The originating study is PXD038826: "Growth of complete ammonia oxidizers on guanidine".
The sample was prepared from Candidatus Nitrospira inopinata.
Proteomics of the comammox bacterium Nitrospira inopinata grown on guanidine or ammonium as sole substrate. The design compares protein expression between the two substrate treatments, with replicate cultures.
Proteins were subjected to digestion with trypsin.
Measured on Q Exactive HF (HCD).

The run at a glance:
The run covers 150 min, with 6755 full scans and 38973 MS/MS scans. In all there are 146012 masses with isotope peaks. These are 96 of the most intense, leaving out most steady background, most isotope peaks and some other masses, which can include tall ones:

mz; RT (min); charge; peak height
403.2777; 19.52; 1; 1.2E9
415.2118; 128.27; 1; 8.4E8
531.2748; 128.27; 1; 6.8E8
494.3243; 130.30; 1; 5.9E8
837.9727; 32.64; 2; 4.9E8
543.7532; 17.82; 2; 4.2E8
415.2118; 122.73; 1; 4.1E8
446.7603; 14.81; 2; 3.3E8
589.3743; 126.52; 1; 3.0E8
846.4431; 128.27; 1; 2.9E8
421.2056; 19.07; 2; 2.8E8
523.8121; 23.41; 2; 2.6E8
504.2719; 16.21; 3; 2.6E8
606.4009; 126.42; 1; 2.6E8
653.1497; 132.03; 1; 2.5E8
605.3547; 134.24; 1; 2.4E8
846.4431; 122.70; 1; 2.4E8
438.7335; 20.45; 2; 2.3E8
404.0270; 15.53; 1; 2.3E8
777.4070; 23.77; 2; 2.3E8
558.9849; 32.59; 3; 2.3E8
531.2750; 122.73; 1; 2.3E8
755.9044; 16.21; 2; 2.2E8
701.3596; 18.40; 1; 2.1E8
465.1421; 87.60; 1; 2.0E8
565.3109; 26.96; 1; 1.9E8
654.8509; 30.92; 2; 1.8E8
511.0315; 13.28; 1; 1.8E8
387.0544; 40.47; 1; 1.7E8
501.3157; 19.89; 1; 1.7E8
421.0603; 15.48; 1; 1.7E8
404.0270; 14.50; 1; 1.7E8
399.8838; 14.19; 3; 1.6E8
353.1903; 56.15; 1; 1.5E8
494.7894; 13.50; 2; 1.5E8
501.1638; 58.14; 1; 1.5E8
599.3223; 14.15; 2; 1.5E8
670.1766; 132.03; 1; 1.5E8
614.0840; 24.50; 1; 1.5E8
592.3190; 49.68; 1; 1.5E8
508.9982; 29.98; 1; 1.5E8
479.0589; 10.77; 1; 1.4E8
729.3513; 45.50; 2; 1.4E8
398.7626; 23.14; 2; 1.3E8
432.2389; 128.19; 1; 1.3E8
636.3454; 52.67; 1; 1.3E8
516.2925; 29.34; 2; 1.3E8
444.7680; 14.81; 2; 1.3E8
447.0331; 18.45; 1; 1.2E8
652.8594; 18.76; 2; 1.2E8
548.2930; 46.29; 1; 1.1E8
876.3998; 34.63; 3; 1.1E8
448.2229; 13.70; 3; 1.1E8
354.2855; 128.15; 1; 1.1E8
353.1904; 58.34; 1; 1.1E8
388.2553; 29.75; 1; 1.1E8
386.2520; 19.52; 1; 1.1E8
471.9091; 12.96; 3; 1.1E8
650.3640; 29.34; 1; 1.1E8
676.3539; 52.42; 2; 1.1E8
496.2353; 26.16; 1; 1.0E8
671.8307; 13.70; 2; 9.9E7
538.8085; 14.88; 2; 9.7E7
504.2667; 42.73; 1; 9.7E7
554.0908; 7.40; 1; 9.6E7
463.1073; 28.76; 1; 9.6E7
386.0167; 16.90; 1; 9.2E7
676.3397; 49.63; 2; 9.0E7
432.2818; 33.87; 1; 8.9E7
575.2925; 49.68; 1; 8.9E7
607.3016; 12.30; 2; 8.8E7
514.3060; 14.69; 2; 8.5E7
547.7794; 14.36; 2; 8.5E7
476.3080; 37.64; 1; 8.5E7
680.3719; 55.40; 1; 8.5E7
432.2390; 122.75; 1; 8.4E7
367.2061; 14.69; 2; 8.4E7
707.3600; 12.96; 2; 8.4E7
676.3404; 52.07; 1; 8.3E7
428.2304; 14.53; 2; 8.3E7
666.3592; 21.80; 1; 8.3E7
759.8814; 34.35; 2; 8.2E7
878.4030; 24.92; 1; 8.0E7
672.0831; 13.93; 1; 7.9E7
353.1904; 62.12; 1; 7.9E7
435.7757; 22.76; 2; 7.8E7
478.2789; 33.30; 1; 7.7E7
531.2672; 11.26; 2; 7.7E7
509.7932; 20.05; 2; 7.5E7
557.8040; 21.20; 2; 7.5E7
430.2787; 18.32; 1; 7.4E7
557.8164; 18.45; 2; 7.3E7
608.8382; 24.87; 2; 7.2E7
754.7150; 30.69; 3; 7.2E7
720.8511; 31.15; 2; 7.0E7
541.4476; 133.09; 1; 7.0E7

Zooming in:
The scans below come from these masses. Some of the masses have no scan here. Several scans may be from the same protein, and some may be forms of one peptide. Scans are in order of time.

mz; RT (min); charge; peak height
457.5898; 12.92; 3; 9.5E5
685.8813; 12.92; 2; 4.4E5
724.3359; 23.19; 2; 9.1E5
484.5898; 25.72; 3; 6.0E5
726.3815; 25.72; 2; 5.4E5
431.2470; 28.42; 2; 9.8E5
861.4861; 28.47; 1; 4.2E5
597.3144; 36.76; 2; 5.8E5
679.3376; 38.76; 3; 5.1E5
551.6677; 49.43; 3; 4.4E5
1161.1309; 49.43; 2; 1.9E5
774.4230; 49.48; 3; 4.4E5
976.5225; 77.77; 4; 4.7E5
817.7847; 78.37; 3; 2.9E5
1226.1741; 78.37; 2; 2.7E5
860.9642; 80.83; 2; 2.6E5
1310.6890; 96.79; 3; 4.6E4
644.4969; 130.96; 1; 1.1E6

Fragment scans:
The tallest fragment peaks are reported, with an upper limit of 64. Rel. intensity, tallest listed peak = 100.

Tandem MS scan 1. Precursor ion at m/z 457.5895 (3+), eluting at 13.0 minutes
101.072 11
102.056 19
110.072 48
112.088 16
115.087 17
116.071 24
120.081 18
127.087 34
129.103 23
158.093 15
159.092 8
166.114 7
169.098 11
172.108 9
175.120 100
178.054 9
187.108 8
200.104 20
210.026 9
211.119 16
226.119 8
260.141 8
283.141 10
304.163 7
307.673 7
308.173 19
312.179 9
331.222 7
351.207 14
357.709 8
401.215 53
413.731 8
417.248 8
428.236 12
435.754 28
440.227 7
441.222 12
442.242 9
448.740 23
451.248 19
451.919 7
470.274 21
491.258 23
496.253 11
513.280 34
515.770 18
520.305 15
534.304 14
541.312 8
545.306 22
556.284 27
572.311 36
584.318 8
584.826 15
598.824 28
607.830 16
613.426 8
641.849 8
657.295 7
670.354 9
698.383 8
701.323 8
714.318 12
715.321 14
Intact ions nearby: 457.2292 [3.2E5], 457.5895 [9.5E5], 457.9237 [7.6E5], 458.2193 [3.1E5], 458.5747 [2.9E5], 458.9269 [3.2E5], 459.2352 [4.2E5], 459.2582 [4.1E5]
What each peak is:
y1: 175.120
y2: 304.163
y3: 417.248
y5: 545.306
y6^2: 351.207
y8^2: 451.248
y9^2: 515.770
y10^2: 572.311
b4: 470.274
b5: 541.312
b6: 670.354
b7^2: 413.731
b8^2: 442.242
b10^2: 534.304
b11^2: 598.824
y1-17: 158.093
y11-17^2: 641.849
b2-17: 211.119
precursor-17^3: 451.919
imm E: 102.056
imm R-17: 112.088
Ranking:
  ARLEAERGALER | firm, 99%

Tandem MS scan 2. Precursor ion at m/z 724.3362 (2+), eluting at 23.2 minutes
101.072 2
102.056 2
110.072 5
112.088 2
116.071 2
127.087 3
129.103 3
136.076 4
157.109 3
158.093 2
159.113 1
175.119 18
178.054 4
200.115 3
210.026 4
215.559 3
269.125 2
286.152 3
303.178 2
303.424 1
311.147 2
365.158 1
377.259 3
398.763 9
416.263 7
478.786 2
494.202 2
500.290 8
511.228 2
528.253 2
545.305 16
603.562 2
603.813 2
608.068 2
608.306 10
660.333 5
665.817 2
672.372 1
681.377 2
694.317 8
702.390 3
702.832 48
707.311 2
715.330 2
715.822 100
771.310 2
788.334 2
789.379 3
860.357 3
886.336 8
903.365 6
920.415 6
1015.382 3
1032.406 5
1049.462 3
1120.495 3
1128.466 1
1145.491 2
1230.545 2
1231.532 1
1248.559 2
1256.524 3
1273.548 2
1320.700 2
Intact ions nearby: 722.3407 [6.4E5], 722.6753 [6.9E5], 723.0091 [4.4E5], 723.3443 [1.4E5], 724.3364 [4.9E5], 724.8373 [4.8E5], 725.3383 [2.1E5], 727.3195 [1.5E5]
What each peak is:
y1: 175.119
y2: 303.178
y3: 416.263
y4: 545.305
y5: 660.333
y6: 789.379
y7: 920.415
y8: 1049.462
y9: 1120.495
y10: 1248.559
b1: 200.115
b4: 528.253
b6: 788.334
b7: 903.365
b8: 1032.406
b9: 1145.491
b10: 1273.548
y1-18: 157.109
y1-17: 158.093
y2-17: 286.152
y10-18: 1230.545
y10-17: 1231.532
b2-17: 311.147
b4-17: 511.228
b6-17: 771.310
b7-17: 886.336
b8-17: 1015.382
b9-17: 1128.466
b10-17: 1256.524
precursor-18^2: 715.330
precursor-17^2: 715.822
imm Q: 101.072
imm E: 102.056
imm R-17: 112.088
Ranking:
  [Carbamyl]-RQAEMEDELQR | good, 85%

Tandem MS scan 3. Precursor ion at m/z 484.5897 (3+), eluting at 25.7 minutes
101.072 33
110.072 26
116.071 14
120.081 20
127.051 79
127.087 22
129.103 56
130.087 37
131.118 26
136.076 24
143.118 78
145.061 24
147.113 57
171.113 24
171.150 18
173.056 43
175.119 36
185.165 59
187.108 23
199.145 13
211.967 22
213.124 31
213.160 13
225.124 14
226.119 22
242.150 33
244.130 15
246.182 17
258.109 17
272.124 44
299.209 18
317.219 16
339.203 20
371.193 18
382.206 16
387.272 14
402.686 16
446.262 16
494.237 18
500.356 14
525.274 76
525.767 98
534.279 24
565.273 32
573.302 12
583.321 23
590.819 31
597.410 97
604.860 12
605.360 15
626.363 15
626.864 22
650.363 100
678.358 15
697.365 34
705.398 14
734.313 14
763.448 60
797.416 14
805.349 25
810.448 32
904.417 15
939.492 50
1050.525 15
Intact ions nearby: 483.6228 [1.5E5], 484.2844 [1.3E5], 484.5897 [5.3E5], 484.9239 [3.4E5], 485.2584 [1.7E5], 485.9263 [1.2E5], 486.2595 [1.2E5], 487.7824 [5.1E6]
What each peak is:
y1: 147.113
y2: 246.182
y3: 317.219
y4: 446.262
y5: 583.321
y6: 697.365
y7: 810.448
y8: 939.492
y9^2: 534.279
y10^2: 590.819
b2: 173.056
b3: 272.124
y1-18: 129.103
y1-17: 130.087
y3-18: 299.209
y9-17: 1050.525
y9-18^2: 525.274
y9-17^2: 525.767
a2: 145.061
a3: 244.130
internal IQE: 371.193
internal EINH: 494.237
imm Q: 101.072
imm H: 110.072
Ranking:
  GDVIQEINHEAVK | firm, 99%

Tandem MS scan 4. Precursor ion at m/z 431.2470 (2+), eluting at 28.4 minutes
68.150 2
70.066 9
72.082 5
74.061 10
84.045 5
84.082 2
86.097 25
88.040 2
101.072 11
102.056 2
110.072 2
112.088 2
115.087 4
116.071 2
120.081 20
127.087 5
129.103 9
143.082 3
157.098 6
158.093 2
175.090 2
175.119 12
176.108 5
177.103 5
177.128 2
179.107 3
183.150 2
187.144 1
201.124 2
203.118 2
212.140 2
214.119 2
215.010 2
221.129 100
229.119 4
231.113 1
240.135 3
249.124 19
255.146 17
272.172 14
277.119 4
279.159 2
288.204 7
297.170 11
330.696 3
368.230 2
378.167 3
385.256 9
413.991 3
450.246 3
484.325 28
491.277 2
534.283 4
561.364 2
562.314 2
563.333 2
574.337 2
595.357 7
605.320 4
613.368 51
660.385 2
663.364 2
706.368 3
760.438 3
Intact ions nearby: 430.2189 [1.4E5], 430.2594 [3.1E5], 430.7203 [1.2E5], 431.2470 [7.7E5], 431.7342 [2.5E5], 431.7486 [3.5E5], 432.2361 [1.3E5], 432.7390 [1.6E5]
What each peak is:
y1: 175.119
y2: 272.172
y3: 385.256
y4: 484.325
y5: 613.368
y6: 760.438
b2: 249.124
b3: 378.167
y1-17: 158.093
y2-17: 255.146
y3-17: 368.230
y5-18: 595.357
b2-18: 231.113
a1: 74.061
a2: 221.129
internal EV-28: 201.124
internal EV: 229.119
internal FE: 277.119
imm P: 70.066
imm V: 72.082
imm E-18: 84.045
imm L/I: 86.097
imm E: 102.056
imm R-17: 112.088
imm F: 120.081
Ranking:
  TFEVIPR | firm, 99%

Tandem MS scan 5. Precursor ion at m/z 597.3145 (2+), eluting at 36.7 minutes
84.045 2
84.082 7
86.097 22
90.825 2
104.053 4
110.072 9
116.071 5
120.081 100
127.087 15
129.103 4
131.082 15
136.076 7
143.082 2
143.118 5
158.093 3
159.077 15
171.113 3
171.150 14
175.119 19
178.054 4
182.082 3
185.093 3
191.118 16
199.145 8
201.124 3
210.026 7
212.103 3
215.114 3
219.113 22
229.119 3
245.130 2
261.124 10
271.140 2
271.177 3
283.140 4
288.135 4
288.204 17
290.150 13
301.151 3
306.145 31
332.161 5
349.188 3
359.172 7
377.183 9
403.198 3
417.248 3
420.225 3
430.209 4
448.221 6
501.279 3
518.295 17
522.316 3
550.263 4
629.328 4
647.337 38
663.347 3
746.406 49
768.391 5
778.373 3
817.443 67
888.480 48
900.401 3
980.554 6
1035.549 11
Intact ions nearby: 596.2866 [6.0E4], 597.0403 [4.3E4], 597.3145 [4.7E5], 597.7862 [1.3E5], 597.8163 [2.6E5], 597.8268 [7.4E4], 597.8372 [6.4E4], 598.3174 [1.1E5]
What each peak is:
y1: 175.119
y2: 288.204
y3: 417.248
y4: 518.295
y5: 647.337
y6: 746.406
y7: 817.443
y8: 888.480
y9: 1035.549
b2: 159.077
b3: 306.145
b4: 377.183
b5: 448.221
y1-17: 158.093
y2-17: 271.177
y5-18: 629.328
b3-18: 288.135
b4-18: 359.172
b5-18: 430.209
a2: 131.082
a4: 349.188
a5: 420.225
internal AA: 143.082
internal AV-28: 143.118
internal AV: 171.113
internal AF-28: 191.118
internal VE-28: 201.124
internal AF: 219.113
internal VE: 229.119
internal AFA: 290.150
imm E-18: 84.045
imm L/I: 86.097
imm F: 120.081
Ranking:
  SAFAAVETELR | firm, 99%

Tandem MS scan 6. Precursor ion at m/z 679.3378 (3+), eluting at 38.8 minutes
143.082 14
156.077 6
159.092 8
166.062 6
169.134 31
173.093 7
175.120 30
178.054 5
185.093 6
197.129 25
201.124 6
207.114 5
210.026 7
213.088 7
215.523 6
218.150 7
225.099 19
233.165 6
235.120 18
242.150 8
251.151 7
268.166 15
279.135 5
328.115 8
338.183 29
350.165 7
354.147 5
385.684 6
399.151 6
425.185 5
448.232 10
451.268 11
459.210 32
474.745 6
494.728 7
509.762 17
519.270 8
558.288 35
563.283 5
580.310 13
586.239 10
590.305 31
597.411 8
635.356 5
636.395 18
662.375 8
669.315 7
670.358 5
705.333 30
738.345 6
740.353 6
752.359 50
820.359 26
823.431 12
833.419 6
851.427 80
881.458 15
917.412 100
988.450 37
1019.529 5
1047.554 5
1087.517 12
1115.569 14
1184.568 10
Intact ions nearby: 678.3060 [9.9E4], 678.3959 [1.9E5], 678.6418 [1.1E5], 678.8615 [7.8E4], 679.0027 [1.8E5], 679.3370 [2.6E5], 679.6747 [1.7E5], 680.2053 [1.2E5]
What each peak is:
y1: 175.120
y3: 448.232
y4: 519.270
y5: 590.305
y6: 705.333
y7: 820.359
y8: 917.412
y8^2: 459.210
y9: 988.450
y9^2: 494.728
y10: 1087.517
y11: 1184.568
b2: 225.099
b3: 338.183
b4: 451.268
b5: 580.310
b7: 752.359
b8: 851.427
b9^2: 474.745
b10: 1047.554
b8-18: 833.419
a8: 823.431
internal AA: 143.082
internal VP-28: 169.134
internal PD-28: 185.093
internal VP: 197.129
internal PD: 213.088
internal HL: 251.151
internal PVA: 268.166
internal PDD: 328.115
internal APDD: 399.151
imm W: 159.092
Ranking:
  SHLIEGDVPVAPDDAAWSR via the M+1 peak | firm, 99%

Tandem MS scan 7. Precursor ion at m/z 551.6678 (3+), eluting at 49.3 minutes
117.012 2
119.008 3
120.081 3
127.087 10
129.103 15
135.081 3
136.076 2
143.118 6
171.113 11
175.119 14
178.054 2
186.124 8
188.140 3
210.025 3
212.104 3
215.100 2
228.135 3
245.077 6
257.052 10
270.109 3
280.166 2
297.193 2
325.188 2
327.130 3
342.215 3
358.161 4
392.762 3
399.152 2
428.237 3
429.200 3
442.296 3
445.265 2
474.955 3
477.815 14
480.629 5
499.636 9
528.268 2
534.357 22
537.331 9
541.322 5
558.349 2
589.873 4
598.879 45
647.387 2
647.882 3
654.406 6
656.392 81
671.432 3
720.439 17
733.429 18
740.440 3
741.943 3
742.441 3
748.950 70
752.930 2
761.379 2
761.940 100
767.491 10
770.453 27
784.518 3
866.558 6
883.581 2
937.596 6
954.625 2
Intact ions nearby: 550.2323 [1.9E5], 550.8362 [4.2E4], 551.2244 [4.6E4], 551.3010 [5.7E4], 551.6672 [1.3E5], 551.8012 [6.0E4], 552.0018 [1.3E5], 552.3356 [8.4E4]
What each peak is:
y1: 175.119
y3: 445.265
y4: 558.349
y5: 671.432
y6: 784.518
y6^2: 392.762
y7: 883.581
y7^2: 442.296
y8: 954.625
y8^2: 477.815
y9^2: 534.357
y10^2: 598.879
y11^2: 656.392
y12^2: 741.943
y13^2: 770.453
b2: 171.113
b3: 342.215
y3-17: 428.237
y4-17: 541.322
y5-17: 654.406
y6-17: 767.491
y7-17: 866.558
y8-17: 937.596
y10-18^2: 589.873
y11-18^2: 647.387
y11-17^2: 647.882
y12-17^2: 733.429
y13-17^2: 761.940
b3-17: 325.188
a2: 143.118
internal IN: 228.135
internal DE: 245.077
internal DEL: 358.161
internal DELA: 429.200
y12^2 M+1: 742.441
Ranking:
  IGK[Carbamyl]DELAVLLINRR | good, 90%

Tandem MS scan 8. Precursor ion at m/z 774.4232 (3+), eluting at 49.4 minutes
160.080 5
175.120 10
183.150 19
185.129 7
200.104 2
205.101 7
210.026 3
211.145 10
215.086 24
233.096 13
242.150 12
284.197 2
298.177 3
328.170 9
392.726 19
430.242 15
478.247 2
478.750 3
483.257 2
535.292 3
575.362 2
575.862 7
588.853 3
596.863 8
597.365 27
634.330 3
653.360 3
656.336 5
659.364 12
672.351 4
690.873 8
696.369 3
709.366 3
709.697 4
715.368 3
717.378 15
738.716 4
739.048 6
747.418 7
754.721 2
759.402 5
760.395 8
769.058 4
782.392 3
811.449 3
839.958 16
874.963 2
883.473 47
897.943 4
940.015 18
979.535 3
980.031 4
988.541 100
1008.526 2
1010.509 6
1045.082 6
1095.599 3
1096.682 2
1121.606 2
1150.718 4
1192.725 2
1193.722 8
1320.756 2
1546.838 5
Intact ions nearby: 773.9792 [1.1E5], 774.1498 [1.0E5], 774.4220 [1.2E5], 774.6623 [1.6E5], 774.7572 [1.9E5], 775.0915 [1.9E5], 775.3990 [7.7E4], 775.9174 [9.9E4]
What each peak is:
y1: 175.120
y4: 430.242
y6: 656.336
y9: 1010.509
y11^2: 634.330
y12^2: 690.873
y13^2: 747.418
y14^2: 811.449
y15^2: 839.958
y16^2: 883.473
y17^2: 940.015
y18^2: 988.541
y18^3: 659.364
y19^2: 1045.082
y20^2: 1095.599
b2: 233.096
y16-17^2: 874.963
y18-18^2: 979.535
y18-17^2: 980.031
b2-18: 215.086
b3-18: 328.170
a2: 205.101
internal IP-28: 183.150
internal IP: 211.145
internal QI: 242.150
internal PLS: 298.177
internal PLSGQ: 483.257
Ranking:
  MTIPLSGQIITRPAWPEPSAR | firm, 99%

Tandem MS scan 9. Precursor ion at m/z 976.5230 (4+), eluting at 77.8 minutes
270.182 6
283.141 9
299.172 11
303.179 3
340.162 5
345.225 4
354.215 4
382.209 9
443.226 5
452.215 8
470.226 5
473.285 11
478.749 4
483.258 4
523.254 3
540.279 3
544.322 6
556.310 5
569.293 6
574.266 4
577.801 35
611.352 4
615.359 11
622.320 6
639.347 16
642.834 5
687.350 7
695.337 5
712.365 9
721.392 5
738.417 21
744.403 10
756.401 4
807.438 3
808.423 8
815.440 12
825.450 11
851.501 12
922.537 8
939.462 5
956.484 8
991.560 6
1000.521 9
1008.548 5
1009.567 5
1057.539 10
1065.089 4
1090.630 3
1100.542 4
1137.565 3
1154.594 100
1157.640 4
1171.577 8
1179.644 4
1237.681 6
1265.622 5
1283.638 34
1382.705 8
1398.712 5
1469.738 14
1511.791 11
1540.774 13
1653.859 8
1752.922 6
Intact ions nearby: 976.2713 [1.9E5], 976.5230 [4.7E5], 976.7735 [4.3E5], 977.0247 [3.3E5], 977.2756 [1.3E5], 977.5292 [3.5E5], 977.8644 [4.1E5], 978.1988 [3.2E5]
What each peak is:
y2: 303.179
y4: 473.285
y5: 544.322
y6: 615.359
y7: 744.403
y8: 815.440
y10: 1000.521
y11: 1057.539
y12: 1154.594
y12^2: 577.801
y13: 1283.638
y14: 1382.705
y15: 1469.738
y16: 1540.774
y17: 1653.859
y18: 1752.922
b3: 299.172
b7: 712.365
b8: 825.450
b9: 956.484
b11: 1171.577
b13: 1398.712
b14: 1511.791
y12-17: 1137.565
y12-17^2: 569.293
y13-18: 1265.622
b7-17: 695.337
b8-18: 807.438
b8-17: 808.423
b9-17: 939.462
internal PAN: 283.141
internal PGGQ: 340.162
internal PANV: 382.209
internal SQLN: 443.226
internal PANVT: 483.258
internal PANVTG: 540.279
Ranking:
  VQALDNALMSQLNIPANVTGVVIASVEPGGQAEAAGLQR via the M+1 peak | firm, 98%

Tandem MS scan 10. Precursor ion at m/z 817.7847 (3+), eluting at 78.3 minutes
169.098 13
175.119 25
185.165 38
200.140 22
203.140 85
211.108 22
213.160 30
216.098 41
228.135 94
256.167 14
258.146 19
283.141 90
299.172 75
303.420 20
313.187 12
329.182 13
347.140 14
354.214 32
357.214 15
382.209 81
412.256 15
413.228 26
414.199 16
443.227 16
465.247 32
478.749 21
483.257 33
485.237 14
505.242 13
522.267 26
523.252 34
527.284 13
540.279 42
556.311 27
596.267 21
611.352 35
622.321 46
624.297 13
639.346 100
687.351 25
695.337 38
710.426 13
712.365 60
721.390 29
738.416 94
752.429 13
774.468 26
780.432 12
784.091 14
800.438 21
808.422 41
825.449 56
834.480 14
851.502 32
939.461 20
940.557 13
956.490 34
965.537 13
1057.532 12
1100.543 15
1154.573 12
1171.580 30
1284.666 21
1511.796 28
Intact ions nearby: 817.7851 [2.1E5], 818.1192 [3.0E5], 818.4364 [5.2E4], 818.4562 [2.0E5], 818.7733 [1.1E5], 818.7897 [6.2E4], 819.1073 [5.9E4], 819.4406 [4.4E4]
What each peak is:
y2: 203.140
y10: 940.557
b2: 228.135
b3: 299.172
b4: 412.256
b5: 527.284
b7: 712.365
b8: 825.449
b9: 956.490
b11: 1171.580
b12: 1284.666
b14: 1511.796
b2-17: 211.108
b6-17: 624.297
b7-17: 695.337
b8-17: 808.422
b9-17: 939.461
a2: 200.140
internal GVV: 256.167
internal VTG: 258.146
internal PAN: 283.141
internal QAL: 313.187
internal SQL: 329.182
internal MSQ: 347.140
internal VTGV: 357.214
internal PANV: 382.209
internal ALDN: 414.199
internal SQLN: 443.227
internal PANVT: 483.257
internal PANVTG: 540.279
Ranking:
  VQALDNALMSQLNIPANVTGVVIA | good, 90%

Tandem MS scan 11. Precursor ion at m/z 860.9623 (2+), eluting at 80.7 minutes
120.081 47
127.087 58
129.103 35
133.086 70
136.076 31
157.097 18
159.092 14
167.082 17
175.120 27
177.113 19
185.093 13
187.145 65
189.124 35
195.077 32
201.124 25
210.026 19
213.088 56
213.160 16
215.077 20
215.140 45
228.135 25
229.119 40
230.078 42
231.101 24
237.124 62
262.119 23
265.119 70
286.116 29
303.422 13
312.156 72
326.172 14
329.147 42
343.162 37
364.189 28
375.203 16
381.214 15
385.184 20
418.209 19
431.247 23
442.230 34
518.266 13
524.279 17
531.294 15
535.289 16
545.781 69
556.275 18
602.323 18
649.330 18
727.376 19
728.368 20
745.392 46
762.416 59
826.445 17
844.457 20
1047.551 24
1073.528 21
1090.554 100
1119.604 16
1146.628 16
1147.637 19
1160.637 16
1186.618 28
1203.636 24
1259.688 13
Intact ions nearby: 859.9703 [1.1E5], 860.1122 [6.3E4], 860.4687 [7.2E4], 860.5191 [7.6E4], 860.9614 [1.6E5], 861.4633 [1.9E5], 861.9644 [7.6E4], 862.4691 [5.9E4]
What each peak is:
y2: 189.124
b2: 265.119
b3: 364.189
b4: 535.289
b5: 649.330
b6: 762.416
b7^2: 431.247
b9: 1090.554
b9^2: 545.781
b10: 1203.636
b10^2: 602.323
b4-17: 518.266
b6-17: 745.392
b7-17: 844.457
b9-17: 1073.528
a2: 237.124
internal VND: 329.147
internal NDL: 343.162
internal IVND: 442.230
imm Y: 136.076
Ranking:
  TYVK[Carbamyl]NIVNDLVETIG | good, 90%

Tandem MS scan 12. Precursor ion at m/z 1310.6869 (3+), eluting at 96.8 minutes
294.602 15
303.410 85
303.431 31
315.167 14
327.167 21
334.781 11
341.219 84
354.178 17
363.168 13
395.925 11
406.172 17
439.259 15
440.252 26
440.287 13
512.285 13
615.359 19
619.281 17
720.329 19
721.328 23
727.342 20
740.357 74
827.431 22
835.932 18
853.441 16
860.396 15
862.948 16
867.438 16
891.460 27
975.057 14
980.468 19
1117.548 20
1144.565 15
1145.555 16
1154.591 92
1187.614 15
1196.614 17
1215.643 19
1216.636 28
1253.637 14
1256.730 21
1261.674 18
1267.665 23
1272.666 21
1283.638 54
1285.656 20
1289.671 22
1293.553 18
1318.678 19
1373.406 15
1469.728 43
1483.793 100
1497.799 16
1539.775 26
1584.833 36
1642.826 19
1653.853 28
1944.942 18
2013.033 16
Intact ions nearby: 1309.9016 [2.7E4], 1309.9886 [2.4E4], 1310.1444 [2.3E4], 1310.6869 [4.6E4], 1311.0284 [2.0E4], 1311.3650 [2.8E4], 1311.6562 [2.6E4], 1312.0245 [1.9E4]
What each peak is:
y6: 615.359
y12: 1154.591
y13: 1283.638
y15: 1469.728
y17: 1653.853
y17^2: 827.431
b3: 327.167
b4: 440.252
b7: 740.357
b8: 853.441
b14: 1539.775
y25-17^2: 1187.614
internal NVT: 315.167
internal LNI: 341.219
Ranking:
  [Formyl]-VQALDNALMSQLNIPANVTGVVIASVEPGGQAEAAGLQR | tentative, 40%

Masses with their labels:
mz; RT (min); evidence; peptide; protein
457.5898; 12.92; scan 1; ARLEAERGALER; hscB
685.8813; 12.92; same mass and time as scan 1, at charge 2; ARLEAERGALER; hscB
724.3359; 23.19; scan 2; [Carbamyl]-RQAEMEDELQR; hscB
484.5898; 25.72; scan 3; GDVIQEINHEAVK; degP
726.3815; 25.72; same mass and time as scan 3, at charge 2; GDVIQEINHEAVK; degP
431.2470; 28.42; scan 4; TFEVIPR; Putative Nitrite oxidoreductase, membrane subunit (A0A0S4KY24)
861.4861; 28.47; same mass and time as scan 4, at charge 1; TFEVIPR; Putative Nitrite oxidoreductase, membrane subunit (A0A0S4KY24)
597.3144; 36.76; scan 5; SAFAAVETELR; cspB
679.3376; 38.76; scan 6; SHLIEGDVPVAPDDAAWSR via the M+1 peak; Putative Nitrite oxidoreductase, membrane subunit (A0A0S4KY24)
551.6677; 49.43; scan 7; IGK[Carbamyl]DELAVLLINRR; degP
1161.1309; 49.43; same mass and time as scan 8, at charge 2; MTIPLSGQIITRPAWPEPSAR; Putative Nitrite oxidoreductase, membrane subunit (A0A0S4KY24)
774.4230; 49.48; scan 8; MTIPLSGQIITRPAWPEPSAR; Putative Nitrite oxidoreductase, membrane subunit (A0A0S4KY24)
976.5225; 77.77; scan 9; VQALDNALMSQLNIPANVTGVVIASVEPGGQAEAAGLQR via the M+1 peak; degP
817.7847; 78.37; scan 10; VQALDNALMSQLNIPANVTGVVIA; degP
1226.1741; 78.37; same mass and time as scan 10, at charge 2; VQALDNALMSQLNIPANVTGVVIA; degP
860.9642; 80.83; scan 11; TYVK[Carbamyl]NIVNDLVETIG; hscB
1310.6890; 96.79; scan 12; [Formyl]-VQALDNALMSQLNIPANVTGVVIASVEPGGQAEAAGLQR (only a guess); degP, if the peptide is right
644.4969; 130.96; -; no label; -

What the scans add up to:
- Scans 1, 2 and 11: 3 peptides of Co-chaperone protein HscB (Hsc20) (hscB, A0A0S4KM00, Candidatus Nitrospira). These scans cover residues 164-186 and 223-237 of its 237 residues.
- Scans 3, 7, 9 and 10: 4 peptides of Protease Do (degP, A0A0S4KWP4, Candidatus Nitrospira). These scans cover residues 419-470 and 482-495 of its 506 residues. Scan 12 may belong here too.
- Scans 4, 6 and 8: 3 peptides of Putative Nitrite oxidoreductase, membrane subunit (NITINOP_3297, A0A0S4KY24, Candidatus Nitrospira). These scans cover residues 42-60, 64-84 and 173-179 of its 273 residues.